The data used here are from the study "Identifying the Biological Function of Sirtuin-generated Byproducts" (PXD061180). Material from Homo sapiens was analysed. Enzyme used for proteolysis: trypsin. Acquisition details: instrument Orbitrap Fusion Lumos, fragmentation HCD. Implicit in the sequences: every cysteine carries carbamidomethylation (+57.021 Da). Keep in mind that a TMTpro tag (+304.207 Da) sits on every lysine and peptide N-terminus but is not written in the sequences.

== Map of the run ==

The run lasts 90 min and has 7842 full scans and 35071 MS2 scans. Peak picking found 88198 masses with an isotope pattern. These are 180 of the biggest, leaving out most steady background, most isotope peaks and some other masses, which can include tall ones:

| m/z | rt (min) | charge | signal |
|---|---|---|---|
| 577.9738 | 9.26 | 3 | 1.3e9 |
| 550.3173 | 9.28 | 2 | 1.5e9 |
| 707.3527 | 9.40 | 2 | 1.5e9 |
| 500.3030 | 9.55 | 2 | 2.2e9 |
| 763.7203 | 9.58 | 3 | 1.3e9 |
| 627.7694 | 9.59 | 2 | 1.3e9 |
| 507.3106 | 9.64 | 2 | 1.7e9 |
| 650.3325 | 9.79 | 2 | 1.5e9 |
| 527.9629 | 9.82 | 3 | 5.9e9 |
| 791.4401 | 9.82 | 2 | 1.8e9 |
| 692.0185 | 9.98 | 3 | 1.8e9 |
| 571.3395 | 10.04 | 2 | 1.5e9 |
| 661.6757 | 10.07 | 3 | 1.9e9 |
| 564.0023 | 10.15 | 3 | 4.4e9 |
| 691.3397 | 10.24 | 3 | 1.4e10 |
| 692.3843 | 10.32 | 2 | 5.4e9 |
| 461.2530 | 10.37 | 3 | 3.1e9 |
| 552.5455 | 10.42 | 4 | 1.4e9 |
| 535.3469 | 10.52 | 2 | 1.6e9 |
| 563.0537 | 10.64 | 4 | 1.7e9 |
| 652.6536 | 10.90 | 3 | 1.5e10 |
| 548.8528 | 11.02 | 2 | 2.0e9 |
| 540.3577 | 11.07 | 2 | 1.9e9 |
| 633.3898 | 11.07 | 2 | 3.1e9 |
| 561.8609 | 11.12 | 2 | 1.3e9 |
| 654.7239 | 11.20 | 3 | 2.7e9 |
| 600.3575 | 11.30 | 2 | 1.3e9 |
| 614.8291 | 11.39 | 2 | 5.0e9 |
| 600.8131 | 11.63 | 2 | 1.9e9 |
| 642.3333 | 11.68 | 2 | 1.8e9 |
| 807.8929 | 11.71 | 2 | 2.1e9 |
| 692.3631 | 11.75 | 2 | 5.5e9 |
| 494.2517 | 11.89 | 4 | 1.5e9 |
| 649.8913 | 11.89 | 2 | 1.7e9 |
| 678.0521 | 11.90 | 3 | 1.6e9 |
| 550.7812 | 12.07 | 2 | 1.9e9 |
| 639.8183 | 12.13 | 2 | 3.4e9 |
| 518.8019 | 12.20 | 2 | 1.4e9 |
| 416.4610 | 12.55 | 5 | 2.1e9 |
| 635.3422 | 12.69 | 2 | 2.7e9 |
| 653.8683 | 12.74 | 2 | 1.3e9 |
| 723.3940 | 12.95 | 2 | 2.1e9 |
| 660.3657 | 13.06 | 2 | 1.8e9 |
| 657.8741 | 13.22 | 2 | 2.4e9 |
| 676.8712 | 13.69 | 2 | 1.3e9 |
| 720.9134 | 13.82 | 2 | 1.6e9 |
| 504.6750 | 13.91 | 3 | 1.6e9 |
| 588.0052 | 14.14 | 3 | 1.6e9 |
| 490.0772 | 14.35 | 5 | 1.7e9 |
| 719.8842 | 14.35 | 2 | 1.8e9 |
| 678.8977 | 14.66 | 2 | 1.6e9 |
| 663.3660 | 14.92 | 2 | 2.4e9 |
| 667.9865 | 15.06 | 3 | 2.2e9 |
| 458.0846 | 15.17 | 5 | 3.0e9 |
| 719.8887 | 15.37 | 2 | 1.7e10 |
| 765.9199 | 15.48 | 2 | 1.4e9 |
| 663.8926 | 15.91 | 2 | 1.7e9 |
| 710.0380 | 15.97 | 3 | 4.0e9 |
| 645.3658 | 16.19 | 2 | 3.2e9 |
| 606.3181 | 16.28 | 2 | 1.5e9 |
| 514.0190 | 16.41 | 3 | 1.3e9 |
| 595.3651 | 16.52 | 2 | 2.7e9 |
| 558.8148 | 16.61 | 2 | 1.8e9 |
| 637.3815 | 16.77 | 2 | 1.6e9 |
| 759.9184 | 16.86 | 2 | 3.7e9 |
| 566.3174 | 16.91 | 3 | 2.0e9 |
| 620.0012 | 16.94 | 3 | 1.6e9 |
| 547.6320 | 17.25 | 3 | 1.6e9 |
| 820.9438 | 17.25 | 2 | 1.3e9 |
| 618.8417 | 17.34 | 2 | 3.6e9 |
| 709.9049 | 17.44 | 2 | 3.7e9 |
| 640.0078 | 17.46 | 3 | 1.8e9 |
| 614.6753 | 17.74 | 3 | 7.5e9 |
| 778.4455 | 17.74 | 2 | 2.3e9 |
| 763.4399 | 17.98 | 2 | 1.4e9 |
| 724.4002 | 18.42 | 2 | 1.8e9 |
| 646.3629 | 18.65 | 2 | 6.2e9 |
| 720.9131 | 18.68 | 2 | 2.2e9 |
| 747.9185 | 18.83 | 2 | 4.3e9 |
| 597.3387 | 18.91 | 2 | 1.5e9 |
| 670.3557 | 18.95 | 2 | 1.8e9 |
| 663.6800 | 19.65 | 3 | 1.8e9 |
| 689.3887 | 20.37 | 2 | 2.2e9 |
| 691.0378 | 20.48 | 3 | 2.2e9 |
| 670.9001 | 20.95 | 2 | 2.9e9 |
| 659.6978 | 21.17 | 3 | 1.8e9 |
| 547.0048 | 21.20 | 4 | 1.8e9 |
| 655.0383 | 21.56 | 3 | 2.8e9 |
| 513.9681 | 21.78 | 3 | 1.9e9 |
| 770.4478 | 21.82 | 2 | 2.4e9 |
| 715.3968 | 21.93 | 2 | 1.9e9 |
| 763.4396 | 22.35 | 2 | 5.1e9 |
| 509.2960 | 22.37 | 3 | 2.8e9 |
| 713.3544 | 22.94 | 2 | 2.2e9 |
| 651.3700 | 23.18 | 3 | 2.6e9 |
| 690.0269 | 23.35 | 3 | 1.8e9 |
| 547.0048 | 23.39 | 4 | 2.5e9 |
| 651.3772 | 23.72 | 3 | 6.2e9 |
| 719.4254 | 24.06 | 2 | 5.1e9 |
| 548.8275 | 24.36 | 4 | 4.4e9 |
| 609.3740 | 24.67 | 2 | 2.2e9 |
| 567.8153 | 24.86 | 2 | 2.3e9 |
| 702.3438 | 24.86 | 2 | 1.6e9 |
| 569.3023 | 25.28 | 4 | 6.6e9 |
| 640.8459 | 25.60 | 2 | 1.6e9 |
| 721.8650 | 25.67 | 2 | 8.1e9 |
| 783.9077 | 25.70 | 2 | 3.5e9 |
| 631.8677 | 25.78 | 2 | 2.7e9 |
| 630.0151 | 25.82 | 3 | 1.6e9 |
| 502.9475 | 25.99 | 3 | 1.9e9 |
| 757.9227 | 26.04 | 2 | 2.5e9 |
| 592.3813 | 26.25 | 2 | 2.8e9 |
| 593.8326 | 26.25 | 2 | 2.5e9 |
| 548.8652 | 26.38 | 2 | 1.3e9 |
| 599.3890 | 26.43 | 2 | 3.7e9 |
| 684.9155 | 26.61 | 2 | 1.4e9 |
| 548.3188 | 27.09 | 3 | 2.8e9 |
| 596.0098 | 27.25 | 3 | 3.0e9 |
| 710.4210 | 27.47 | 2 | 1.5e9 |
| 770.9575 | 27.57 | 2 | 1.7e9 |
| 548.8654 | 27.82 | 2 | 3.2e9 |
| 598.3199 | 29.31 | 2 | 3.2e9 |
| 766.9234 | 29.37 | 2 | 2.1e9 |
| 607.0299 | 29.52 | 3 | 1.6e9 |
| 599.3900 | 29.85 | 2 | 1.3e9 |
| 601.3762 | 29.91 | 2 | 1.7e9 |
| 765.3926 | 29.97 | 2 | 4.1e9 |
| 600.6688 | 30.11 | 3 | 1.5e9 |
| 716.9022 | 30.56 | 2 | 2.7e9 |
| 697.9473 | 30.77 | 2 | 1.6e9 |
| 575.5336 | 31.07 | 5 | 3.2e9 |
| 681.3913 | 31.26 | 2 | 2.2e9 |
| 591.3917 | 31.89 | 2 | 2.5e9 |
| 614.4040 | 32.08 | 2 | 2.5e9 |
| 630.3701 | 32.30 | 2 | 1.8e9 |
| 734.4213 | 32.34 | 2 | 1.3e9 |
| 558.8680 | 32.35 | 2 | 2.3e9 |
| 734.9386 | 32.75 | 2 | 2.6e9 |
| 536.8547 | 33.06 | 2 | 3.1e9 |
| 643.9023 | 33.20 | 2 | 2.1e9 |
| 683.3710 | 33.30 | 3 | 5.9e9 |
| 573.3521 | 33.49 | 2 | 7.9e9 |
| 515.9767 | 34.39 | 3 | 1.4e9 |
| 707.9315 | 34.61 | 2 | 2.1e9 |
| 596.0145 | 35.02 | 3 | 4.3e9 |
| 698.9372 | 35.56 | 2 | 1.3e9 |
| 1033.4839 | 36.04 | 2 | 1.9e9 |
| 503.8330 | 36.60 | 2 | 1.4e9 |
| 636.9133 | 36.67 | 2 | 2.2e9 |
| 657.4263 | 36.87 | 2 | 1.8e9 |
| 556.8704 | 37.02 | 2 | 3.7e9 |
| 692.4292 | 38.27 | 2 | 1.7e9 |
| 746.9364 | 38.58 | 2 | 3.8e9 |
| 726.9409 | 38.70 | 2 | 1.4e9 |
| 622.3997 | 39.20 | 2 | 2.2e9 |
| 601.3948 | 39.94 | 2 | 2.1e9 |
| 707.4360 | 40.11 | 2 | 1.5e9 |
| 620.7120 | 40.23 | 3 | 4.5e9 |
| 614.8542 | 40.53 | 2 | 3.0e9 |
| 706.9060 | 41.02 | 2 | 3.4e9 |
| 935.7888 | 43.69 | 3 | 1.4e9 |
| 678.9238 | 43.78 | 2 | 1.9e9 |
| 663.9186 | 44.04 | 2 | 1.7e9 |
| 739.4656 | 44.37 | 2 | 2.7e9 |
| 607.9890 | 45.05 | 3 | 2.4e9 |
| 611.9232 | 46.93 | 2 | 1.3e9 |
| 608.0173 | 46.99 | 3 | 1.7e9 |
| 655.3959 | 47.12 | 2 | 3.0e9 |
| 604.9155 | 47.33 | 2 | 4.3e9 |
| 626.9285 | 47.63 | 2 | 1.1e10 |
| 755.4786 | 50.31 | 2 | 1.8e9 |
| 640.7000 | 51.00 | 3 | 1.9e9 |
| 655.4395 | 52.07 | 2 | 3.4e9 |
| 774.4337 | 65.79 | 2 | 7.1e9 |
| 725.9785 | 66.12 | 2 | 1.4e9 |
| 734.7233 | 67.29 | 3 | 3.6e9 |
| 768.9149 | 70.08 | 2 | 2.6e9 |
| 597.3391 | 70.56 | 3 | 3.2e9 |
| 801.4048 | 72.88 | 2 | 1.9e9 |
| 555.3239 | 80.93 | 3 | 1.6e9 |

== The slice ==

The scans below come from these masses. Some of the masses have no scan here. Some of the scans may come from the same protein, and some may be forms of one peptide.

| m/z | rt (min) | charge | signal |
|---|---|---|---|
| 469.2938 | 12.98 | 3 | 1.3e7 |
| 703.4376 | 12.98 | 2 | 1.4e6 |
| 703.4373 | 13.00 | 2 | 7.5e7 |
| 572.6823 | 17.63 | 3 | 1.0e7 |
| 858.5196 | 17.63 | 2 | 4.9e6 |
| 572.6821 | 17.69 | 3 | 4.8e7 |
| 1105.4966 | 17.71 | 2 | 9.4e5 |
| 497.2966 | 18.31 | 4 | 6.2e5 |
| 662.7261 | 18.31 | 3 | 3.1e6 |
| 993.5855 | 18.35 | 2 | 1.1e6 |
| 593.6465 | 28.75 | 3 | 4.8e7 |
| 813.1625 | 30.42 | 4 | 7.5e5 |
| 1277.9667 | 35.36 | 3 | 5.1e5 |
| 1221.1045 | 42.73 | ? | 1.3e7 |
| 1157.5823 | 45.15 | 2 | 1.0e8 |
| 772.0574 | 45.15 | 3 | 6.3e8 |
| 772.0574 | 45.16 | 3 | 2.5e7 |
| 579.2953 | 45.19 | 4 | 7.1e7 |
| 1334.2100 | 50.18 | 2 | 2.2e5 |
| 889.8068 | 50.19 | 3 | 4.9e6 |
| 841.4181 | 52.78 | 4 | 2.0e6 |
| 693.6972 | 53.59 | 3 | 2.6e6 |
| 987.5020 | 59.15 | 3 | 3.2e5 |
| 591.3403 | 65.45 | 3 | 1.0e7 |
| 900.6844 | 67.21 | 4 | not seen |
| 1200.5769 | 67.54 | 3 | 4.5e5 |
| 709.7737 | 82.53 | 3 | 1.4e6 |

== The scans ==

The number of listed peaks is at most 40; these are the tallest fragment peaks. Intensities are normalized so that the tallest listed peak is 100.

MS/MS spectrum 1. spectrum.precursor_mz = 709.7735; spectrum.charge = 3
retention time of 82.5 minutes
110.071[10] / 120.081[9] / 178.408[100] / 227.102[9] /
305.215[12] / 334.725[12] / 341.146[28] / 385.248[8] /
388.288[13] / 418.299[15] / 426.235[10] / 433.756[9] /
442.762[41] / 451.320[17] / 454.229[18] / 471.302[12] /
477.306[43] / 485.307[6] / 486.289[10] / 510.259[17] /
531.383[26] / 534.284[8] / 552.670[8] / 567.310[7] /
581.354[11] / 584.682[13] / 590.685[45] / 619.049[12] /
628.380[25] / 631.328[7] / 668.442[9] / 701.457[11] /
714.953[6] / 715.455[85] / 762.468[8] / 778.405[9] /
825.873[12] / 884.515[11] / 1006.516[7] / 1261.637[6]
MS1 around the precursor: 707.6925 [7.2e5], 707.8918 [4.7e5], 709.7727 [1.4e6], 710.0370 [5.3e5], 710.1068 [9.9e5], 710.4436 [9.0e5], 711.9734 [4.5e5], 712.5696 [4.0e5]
Call: IIHTDIKPENILL
Confidence: 98%
Protein: SRSF protein kinase 1 (SRPK1, Q96SB4) (or a close relative)
Assigned peaks:
110.071 immonium H
305.215 whole tag
334.725 b3(2+)
341.146 internal PEN
385.248 b4(2+)
418.299 b1
433.756 b5-H2O(2+)
442.762 b5(2+)
454.229 internal PENI
531.383 b2
567.310 internal PENIL
668.442 b3
715.455 b7(2+)
762.468 internal TDIK
884.515 b5

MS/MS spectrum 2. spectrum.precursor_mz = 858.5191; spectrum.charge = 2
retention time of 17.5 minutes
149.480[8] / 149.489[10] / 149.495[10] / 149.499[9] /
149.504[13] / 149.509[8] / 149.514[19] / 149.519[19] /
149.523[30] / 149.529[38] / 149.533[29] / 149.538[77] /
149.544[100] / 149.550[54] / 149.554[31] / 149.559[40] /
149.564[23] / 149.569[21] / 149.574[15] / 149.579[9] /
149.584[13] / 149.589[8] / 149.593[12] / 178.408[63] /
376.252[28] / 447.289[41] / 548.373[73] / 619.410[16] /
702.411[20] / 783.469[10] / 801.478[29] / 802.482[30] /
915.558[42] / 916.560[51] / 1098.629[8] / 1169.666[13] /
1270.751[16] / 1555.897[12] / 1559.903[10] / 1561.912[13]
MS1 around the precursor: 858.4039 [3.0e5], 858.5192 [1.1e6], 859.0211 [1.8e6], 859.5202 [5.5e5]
Call: AAPASVPAQAPK
Confidence: 99%
Protein: Large ribosomal subunit protein eL29 (RPL29, P47914)
Assigned peaks:
376.252 b1
447.289 b2
548.373 y2
619.410 y3
702.411 b5
783.469 b6-H2O
801.478 b6
802.482 b6+i
915.558 y6

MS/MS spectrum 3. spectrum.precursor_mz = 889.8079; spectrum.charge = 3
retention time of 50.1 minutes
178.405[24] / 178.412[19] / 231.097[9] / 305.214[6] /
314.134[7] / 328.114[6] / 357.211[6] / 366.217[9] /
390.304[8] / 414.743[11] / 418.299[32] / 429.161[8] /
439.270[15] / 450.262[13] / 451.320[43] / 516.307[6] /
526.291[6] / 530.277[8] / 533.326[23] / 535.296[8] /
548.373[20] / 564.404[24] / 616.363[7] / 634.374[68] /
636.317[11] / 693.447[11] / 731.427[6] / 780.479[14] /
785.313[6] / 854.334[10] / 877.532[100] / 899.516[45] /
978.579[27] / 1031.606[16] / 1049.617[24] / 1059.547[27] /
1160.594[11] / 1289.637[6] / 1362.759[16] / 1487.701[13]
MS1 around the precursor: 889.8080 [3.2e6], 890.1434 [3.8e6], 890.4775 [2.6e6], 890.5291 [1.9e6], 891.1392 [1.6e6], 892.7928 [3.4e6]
Call: IDTPPACTEESIATPSEIK
Confidence: 99%
Protein: Pre-mRNA cleavage complex 2 protein Pcf11 (PCF11, O94913)
Assigned peaks:
231.097 internal TE
305.214 whole tag
314.134 internal DTP
390.304 a1
418.299 b1
439.270 y5(2+)
451.320 y1
516.307 y7-H2O(2+)
533.326 b2
564.404 y2
616.363 b3-H2O
634.374 b3
693.447 y3
731.427 b4
780.479 y4
877.532 y5
899.516 b6
978.579 y6
1031.606 y7-H2O
1049.617 y7
1059.547 b7
1160.594 b8
1289.637 b9
1487.701 b11-H2O

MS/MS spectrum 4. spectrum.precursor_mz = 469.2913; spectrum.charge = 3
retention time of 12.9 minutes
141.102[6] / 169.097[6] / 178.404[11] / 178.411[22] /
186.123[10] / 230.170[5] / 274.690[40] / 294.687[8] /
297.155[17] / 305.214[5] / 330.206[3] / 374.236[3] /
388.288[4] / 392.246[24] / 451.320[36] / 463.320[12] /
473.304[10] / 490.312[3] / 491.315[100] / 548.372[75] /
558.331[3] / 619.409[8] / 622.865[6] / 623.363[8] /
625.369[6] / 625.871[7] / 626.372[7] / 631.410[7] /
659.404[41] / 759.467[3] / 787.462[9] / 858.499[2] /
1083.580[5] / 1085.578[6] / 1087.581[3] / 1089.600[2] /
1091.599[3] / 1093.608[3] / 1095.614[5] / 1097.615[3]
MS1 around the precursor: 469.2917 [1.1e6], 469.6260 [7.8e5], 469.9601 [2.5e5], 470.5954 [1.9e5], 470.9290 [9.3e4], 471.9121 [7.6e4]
Against scan 2, this peptide measures about 310.17 Da lighter. Shared peaks include that scan's y2 and y3. Shifted by that mass: scan 2's b5 to 392.246 (b1 here), b6 to 491.315 (b2 here).
Call: SVPAQAPK
Confidence: 90%
Protein: Large ribosomal subunit protein eL29 (RPL29, P47914)
Assigned peaks:
141.102 internal PA-CO
169.097 internal PA
274.690 y2(2+)
297.155 internal PAQ
305.214 whole tag
374.236 y4(2+)
392.246 b1
451.320 y1
463.320 a2
473.304 b2-H2O
491.315 b2
548.372 y2
619.409 y3
631.410 a4
659.404 b4
759.467 a5
787.462 b5
858.499 b6

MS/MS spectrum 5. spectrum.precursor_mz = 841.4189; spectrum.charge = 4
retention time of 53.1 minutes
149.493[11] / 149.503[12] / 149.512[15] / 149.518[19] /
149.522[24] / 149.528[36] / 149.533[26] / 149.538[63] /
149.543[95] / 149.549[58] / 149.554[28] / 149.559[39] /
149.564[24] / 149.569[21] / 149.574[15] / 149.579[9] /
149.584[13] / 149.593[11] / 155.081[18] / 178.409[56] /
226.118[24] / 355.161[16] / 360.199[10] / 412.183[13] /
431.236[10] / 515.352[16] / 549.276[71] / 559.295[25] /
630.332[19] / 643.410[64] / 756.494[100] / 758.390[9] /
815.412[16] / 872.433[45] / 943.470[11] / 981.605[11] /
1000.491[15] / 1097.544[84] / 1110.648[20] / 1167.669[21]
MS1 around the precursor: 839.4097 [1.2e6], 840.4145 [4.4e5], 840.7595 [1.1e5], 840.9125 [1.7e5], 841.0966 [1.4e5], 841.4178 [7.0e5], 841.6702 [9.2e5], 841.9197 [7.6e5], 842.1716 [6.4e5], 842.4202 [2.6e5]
Call: PLQLPGAEGPAISDGEEGGGEPGAGGGAAGAAGAGR
Confidence: 90%
Protein: La-related protein 1 (LARP1, Q6PKG0)
Assigned peaks:
155.081 internal PG
226.118 internal PGA
355.161 internal PGAE
360.199 y4
412.183 internal PGAEG
431.236 y5
515.352 b2
549.276 y15(2+)
559.295 y7
630.332 y8
643.410 b3
756.494 b4
758.390 y10
815.412 y11
872.433 y12
943.470 y13
981.605 b7
1000.491 y14
1097.544 y15
1110.648 b8
1167.669 b9

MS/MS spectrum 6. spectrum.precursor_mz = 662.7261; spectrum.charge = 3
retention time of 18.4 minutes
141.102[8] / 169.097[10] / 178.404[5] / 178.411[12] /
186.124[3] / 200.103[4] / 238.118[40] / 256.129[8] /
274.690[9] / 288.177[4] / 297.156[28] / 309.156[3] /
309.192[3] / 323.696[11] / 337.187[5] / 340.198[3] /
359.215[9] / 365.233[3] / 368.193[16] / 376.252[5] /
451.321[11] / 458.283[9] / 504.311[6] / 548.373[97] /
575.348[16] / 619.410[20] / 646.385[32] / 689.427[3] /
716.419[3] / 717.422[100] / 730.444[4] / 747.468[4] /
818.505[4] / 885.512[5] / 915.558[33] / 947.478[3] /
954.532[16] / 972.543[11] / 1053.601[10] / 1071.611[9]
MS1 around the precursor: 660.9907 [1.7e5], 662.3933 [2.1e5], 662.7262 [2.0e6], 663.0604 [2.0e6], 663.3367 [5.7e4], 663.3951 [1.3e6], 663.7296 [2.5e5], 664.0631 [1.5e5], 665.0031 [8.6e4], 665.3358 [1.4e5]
Against scan 2, the neutral mass is about 270.13 Da heavier. Recurring here: that scan's b1, y2, y3 and y6. Shifted by that mass: scan 2's b2 to 717.422 (b5 here), b5 to 972.543 (b8 here), b6 to 1071.611 (b9 here).
Call: AQAAAPASVPAQAPK
Confidence: 99%
Protein: Large ribosomal subunit protein eL29 (RPL29, P47914)
Assigned peaks:
141.102 internal AP-CO
169.097 internal AP
200.103 internal QA
238.118 internal PAS-H2O
256.129 internal PAS
274.690 y2(2+)
297.156 internal PAQ
368.193 internal PAQA
376.252 b1
451.321 y1
458.283 y6(2+)
504.311 b2
548.373 y2
575.348 b3
619.410 y3
646.385 b4
689.427 a5
717.422 b5
730.444 y4-NH3
747.468 y4
818.505 y5
885.512 b7
915.558 y6
954.532 b8-H2O
972.543 b8
1053.601 b9-H2O
1071.611 b9

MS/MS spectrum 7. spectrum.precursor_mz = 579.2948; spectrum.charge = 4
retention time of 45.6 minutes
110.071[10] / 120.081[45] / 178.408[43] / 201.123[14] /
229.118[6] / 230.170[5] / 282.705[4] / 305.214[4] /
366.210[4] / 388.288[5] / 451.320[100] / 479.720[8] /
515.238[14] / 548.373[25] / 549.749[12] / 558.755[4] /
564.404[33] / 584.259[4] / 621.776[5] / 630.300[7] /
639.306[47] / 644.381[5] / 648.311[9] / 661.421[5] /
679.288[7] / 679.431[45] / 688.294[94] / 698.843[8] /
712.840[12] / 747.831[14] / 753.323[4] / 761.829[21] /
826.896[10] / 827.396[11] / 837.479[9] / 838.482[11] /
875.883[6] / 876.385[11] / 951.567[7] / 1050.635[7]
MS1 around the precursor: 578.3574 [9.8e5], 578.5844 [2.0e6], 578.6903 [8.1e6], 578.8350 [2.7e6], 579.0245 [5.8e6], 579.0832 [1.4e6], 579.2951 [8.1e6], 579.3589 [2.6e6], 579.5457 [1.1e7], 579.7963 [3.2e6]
Call: RNS(ph)SEASSGDFLDLK
Confidence: 85%
Lower-ranked matches: RNSS(ph)EASSGDFLDLK [10%]
Protein: Jupiter microtubule associated homolog 1 (JPT1, Q9UK76)
Assigned peaks, taking the likeliest candidate:
120.081 immonium F
201.123 internal LD-CO
229.118 internal LD
282.705 y2(2+)
305.214 whole tag
366.210 b4-H3PO4(2+)
451.320 y1
479.720 b5(2+)
515.238 b6(2+)
549.749 b7-H2O(2+)
558.755 b7(2+)
564.404 y2
621.776 b9-H2O(2+)
639.306 b10-H3PO4(2+)
644.381 b3-H3PO4
661.421 y3-H2O
679.288 b10-H2O(2+)
679.431 y3
688.294 b10(2+)
712.840 b11-H3PO4(2+)
753.323 b11-NH3(2+)
761.829 b11(2+)
826.896 b13-H3PO4(2+)
827.396 b13-H3PO4(2+)+i
875.883 b13(2+)
876.385 b13(2+)+i

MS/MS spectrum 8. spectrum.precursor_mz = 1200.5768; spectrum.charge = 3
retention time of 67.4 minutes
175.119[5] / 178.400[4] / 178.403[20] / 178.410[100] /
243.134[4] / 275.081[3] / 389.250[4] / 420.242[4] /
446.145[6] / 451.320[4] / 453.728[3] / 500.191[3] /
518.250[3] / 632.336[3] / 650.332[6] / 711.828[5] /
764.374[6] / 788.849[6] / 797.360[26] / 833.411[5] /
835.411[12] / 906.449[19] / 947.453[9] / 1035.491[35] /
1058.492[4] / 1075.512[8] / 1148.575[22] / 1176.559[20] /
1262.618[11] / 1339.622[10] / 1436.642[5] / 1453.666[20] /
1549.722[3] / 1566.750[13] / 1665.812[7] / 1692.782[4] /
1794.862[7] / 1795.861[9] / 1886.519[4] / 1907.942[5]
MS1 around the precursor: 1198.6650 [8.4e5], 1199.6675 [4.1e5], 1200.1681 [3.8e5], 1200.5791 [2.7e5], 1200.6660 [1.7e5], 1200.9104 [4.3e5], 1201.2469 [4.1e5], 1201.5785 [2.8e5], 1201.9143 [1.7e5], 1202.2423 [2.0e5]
Call: DTEGGAAEINCNGVIEVINYTQNSNNETLR
Confidence: 99%
Protein: SRSF protein kinase 1 (SRPK1, Q96SB4)
Assigned peaks:
175.119 y1
243.134 internal EI
275.081 internal NC
389.250 y3
420.242 b1
446.145 internal NCNG
632.336 y5
650.332 b3
764.374 b5
833.411 y7
835.411 b6
906.449 b7
947.453 y8
1035.491 b8
1058.492 y9-NH3
1075.512 y9
1148.575 b9
1176.559 y10
1262.618 b10
1339.622 y11
1436.642 y12-NH3
1453.666 y12
1549.722 y13-NH3
1566.750 y13
1665.812 y14
1692.782 b14
1794.862 y15
1795.861 y15+i
1907.942 y16

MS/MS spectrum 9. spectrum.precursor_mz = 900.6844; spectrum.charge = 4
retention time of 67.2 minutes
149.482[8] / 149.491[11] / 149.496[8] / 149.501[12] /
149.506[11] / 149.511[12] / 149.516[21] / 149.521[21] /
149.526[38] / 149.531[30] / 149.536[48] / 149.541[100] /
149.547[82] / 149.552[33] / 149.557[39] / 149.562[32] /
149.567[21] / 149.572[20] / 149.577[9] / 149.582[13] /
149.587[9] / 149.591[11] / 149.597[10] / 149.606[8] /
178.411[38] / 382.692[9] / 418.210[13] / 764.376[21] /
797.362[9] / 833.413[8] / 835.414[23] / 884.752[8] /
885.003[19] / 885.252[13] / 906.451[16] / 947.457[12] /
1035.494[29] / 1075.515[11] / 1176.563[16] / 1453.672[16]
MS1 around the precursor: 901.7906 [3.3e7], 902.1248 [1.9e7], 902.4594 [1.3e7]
The same neutral mass as scan 8, at another charge and at about the same time. Recurring here: that scan's b6, b7, b8, y7, y8, y9, y10 and y12.
Call: DTEGGAAEINCNGVIEVINYTQNSNNETLR
Confidence: 90%
Protein: SRSF protein kinase 1 (SRPK1, Q96SB4)
Assigned peaks:
764.376 b5
833.413 y7
835.414 b6
906.451 b7
947.457 y8
1035.494 b8
1075.515 y9
1176.563 y10
1453.672 y12

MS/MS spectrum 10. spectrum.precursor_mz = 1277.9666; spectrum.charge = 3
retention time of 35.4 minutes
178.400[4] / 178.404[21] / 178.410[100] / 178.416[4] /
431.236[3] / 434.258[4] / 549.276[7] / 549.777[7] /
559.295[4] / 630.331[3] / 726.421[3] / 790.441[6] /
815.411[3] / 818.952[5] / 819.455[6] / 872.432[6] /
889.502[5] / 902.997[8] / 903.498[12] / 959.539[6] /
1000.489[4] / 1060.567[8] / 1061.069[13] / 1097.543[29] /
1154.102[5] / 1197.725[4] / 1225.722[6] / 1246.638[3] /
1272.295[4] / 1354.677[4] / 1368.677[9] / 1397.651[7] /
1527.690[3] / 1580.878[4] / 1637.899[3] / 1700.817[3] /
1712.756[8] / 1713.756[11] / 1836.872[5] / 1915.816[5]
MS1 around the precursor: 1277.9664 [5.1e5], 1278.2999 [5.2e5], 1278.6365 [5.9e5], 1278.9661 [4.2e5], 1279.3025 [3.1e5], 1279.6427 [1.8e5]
Relative to scan 5, this peptide measures about 469.23 Da heavier. The peaks in common include scan 5's y5, y7, y8, y11, y12, y14, y15 and y15(2+). Shifted by that mass: that scan's b4 to 1225.722 (b8 here).
Call: ESPRPLQLPGAEGPAISDGEEGGGEPGAGGGAAGAAGAGR
Confidence: 90%
Protein: La-related protein 1 (LARP1, Q6PKG0)
Assigned peaks:
431.236 y5
434.258 b1
549.276 y15(2+)
549.777 y15(2+)+i
559.295 y7
630.331 y8
790.441 b12(2+)
815.411 y11
818.952 b13(2+)
819.455 b13(2+)+i
872.432 y12
902.997 b15(2+)
903.498 b15(2+)+i
959.539 b16(2+)
1000.489 y14
1060.567 b18(2+)
1061.069 b18(2+)+i
1097.543 y15
1197.725 a8
1225.722 b8
1246.638 b22(2+)
1272.295 p-NH3(3+)
1397.651 y19
1712.756 y22
1713.756 y22+i

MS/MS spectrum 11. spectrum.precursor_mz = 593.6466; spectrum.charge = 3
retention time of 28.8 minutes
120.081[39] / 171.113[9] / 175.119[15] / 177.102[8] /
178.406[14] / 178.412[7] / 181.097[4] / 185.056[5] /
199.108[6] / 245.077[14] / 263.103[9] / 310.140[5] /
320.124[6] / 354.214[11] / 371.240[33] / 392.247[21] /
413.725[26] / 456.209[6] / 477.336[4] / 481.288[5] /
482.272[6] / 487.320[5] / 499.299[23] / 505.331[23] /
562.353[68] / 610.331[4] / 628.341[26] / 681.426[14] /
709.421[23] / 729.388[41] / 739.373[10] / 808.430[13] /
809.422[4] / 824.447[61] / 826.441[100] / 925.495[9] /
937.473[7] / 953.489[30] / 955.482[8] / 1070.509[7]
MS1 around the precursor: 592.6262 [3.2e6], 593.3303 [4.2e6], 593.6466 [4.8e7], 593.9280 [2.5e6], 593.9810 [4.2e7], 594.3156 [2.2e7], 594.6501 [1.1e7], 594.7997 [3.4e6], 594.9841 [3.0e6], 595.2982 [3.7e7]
Call: SLGFDEPTEQPVR
Confidence: 99%
Protein: Jupiter microtubule associated homolog 1 (JPT1, Q9UK76)
Assigned peaks:
120.081 immonium F
171.113 internal LG
175.119 y1
181.097 internal PT-H2O
199.108 internal PT
245.077 internal DE
263.103 internal FD
320.124 internal GFD
354.214 y3-NH3
371.240 y3
392.247 b1
413.725 y7(2+)
456.209 internal PTEQ
477.336 a2
481.288 y4-H2O
482.272 y4-NH3
487.320 b2-H2O
499.299 y4
505.331 b2
562.353 b3
610.331 y5-H2O
628.341 y5
681.426 a4
709.421 b4
729.388 y6
808.430 y7-H2O
809.422 y7-NH3
824.447 b5
826.441 y7
925.495 a6
937.473 y8-H2O
953.489 b6
955.482 y8
1070.509 y9

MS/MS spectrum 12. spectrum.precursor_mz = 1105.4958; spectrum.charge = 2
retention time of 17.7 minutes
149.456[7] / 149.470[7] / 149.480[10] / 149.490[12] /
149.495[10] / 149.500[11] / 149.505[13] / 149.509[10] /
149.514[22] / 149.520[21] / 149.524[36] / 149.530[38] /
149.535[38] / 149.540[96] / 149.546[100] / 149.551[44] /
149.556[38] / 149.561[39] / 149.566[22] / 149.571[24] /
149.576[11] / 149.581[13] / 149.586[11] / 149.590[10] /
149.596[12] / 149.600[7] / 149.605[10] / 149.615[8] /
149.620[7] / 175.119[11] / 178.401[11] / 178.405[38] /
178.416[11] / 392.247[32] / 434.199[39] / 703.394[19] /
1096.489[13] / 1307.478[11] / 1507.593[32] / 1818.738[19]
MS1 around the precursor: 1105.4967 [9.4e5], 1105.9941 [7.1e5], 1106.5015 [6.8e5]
Call: SPVDSLSSCSSSYDGSDR
Confidence: 90%
Protein: Myocyte-specific enhancer factor 2C (MEF2C, Q06413)
Assigned peaks:
175.119 y1
392.247 b1
434.199 y4
703.394 b4
1096.489 p-H2O(2+)
1307.478 y12
1507.593 y14
1818.738 y17

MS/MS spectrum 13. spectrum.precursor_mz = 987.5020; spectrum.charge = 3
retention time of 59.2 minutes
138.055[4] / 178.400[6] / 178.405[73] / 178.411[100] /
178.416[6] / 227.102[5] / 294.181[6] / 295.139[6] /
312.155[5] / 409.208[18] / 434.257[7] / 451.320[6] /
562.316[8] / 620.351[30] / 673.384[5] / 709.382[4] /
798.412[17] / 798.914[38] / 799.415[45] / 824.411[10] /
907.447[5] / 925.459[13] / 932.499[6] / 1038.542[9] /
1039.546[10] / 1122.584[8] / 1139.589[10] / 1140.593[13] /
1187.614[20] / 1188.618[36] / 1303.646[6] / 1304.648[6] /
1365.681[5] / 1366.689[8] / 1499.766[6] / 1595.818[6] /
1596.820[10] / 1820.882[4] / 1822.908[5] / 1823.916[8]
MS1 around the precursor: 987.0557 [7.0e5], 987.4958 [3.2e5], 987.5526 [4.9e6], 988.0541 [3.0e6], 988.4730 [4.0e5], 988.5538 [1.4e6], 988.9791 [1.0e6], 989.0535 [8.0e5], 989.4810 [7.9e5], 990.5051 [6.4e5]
Call: EQFDTLTPEPPVDPNQEVPPGPPR
Confidence: 90%
Protein: La-related protein 1 (LARP1, Q6PKG0)
Assigned peaks:
294.181 internal PPV
312.155 internal PVD
409.208 internal PPVD
434.257 b1
562.316 b2
620.351 y6
709.382 b3
798.412 y15(2+)
824.411 b4
907.447 b5-H2O
925.459 b5
1038.542 b6
1039.546 b6+i
1139.589 b7
1140.593 b7+i
1187.614 y11
1365.681 b9
1366.689 b9+i
1595.818 y15
1596.820 y15+i

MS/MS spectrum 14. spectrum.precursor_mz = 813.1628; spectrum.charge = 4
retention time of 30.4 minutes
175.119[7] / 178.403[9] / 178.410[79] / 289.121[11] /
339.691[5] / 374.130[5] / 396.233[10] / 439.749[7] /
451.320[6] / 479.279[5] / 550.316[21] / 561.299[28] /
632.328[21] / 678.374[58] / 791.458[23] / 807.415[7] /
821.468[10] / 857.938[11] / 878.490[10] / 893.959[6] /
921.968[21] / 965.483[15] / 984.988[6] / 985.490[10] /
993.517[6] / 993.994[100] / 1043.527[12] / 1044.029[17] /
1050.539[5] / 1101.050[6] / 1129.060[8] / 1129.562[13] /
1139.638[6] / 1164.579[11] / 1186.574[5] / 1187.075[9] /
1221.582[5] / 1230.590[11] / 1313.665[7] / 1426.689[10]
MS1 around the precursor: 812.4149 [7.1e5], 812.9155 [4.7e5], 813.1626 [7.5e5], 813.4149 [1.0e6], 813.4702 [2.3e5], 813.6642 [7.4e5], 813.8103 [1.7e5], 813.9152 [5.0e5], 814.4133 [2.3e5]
Call: SSAQLSDGNVGSGATGSRPEGLAAVDIGSER
Confidence: 99%
Protein: Zinc finger protein 185 (ZNF185, O15231)
Assigned peaks:
175.119 y1
374.130 internal SDGN
479.279 b2
550.316 b3
561.299 y5
678.374 b4
791.458 b5
807.415 y16(2+)
857.938 y17(2+)
878.490 b6
921.968 y19(2+)
965.483 y20(2+)
984.988 y21-H2O(2+)
985.490 y21-NH3(2+)
993.517 b7
993.994 y21(2+)
1043.527 y22(2+)
1044.029 y22(2+)+i
1050.539 b8
1129.060 y24(2+)
1129.562 y24(2+)+i
1164.579 b9
1186.574 y25(2+)
1187.075 y25(2+)+i
1221.582 y26-NH3(2+)
1313.665 y13

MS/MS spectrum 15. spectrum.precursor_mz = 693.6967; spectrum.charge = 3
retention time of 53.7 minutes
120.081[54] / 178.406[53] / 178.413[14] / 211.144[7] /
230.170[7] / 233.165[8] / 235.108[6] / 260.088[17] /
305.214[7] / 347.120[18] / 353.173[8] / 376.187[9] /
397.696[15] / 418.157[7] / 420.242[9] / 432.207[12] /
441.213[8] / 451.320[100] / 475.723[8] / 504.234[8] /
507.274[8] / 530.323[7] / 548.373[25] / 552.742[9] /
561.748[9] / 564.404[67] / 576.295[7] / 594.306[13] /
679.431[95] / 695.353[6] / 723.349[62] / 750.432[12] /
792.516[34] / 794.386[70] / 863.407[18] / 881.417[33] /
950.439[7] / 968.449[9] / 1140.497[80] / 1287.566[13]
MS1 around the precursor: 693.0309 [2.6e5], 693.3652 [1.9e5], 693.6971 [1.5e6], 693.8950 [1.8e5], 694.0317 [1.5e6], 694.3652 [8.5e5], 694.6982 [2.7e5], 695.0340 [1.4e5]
Relative to scan 7, the neutral mass is about 235.08 Da lighter. The peaks in common include that scan's y1, y2 and y3.
Call: N(deam)SSEASSGDFLDLK
Confidence: 99%
Protein: Jupiter microtubule associated homolog 1 (JPT1, Q9UK76)
Assigned peaks:
120.081 immonium F
260.088 internal SGD
305.214 whole tag
347.120 internal SSGD
376.187 internal DFL
420.242 b1
451.320 y1
507.274 b2
564.404 y2
576.295 b3-H2O
594.306 b3
679.431 y3
695.353 a4
723.349 b4
792.516 y4
794.386 b5
863.407 b6-H2O
881.417 b6
950.439 b7-H2O
968.449 b7
1140.497 b9
1287.566 b10

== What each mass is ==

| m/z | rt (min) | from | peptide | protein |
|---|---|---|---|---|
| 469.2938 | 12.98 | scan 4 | SVPAQAPK | RPL29 |
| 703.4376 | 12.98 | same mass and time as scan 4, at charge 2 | SVPAQAPK | RPL29 |
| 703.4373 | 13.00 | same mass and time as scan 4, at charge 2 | SVPAQAPK | RPL29 |
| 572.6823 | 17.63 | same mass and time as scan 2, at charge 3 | AAPASVPAQAPK | RPL29 |
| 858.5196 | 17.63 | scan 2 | AAPASVPAQAPK | RPL29 |
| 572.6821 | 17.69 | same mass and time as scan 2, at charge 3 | AAPASVPAQAPK | RPL29 |
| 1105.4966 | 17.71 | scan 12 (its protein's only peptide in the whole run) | SPVDSLSSCSSSYDGSDR | MEF2C (rests on one peptide) |
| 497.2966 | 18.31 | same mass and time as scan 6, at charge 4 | AQAAAPASVPAQAPK | RPL29 |
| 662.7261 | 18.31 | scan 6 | AQAAAPASVPAQAPK | RPL29 |
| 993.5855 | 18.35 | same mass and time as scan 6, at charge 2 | AQAAAPASVPAQAPK | RPL29 |
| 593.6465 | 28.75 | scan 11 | SLGFDEPTEQPVR | JPT1 |
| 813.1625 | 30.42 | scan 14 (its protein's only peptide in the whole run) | SSAQLSDGNVGSGATGSRPEGLAAVDIGSER | ZNF185 (rests on one peptide) |
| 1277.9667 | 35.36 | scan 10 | ESPRPLQLPGAEGPAISDGEEGGGEPGAGGGAAGAAGAGR | LARP1 |
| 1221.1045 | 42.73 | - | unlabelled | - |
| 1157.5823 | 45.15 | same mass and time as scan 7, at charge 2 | RNS(ph)SEASSGDFLDLK (site uncertain) | JPT1 |
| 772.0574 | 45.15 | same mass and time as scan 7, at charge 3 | RNS(ph)SEASSGDFLDLK (site uncertain) | JPT1 |
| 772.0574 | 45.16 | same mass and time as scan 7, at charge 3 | RNS(ph)SEASSGDFLDLK (site uncertain) | JPT1 |
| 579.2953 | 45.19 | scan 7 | RNS(ph)SEASSGDFLDLK (site uncertain) | JPT1 |
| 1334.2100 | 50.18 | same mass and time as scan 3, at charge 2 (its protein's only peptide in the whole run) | IDTPPACTEESIATPSEIK | PCF11 (rests on one peptide) |
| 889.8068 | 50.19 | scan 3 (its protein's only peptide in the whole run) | IDTPPACTEESIATPSEIK | PCF11 (rests on one peptide) |
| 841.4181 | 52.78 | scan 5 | PLQLPGAEGPAISDGEEGGGEPGAGGGAAGAAGAGR | LARP1 |
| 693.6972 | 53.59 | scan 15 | N(deam)SSEASSGDFLDLK | JPT1 |
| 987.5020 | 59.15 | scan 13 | EQFDTLTPEPPVDPNQEVPPGPPR | LARP1 |
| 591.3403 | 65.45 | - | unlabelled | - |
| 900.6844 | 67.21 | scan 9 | DTEGGAAEINCNGVIEVINYTQNSNNETLR | SRPK1 |
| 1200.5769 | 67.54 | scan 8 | DTEGGAAEINCNGVIEVINYTQNSNNETLR | SRPK1 |
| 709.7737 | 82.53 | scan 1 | IIHTDIKPENILL | SRPK1 (or a close relative) |

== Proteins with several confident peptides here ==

- Scans 1, 8 and 9: 2 peptides of SRSF protein kinase 1 (SRPK1, Q96SB4). These scans cover residues 209-221 and 346-375 of its 655 residues. 1 of the peptides could also come from a close relative.
- Scans 2, 4 and 6: 3 peptides of Large ribosomal subunit protein eL29 (RPL29, P47914). These scans cover residues 135-149 of its 159 residues.
- Scans 5, 10 and 13: 3 peptides of La-related protein 1 (LARP1, Q6PKG0). These scans cover residues 74-113 and 718-741 of its 1096 residues.
- Scans 7, 11 and 15: 3 peptides of Jupiter microtubule associated homolog 1 (JPT1, Q9UK76). These scans cover residues 31-43 and 85-99 of its 154 residues.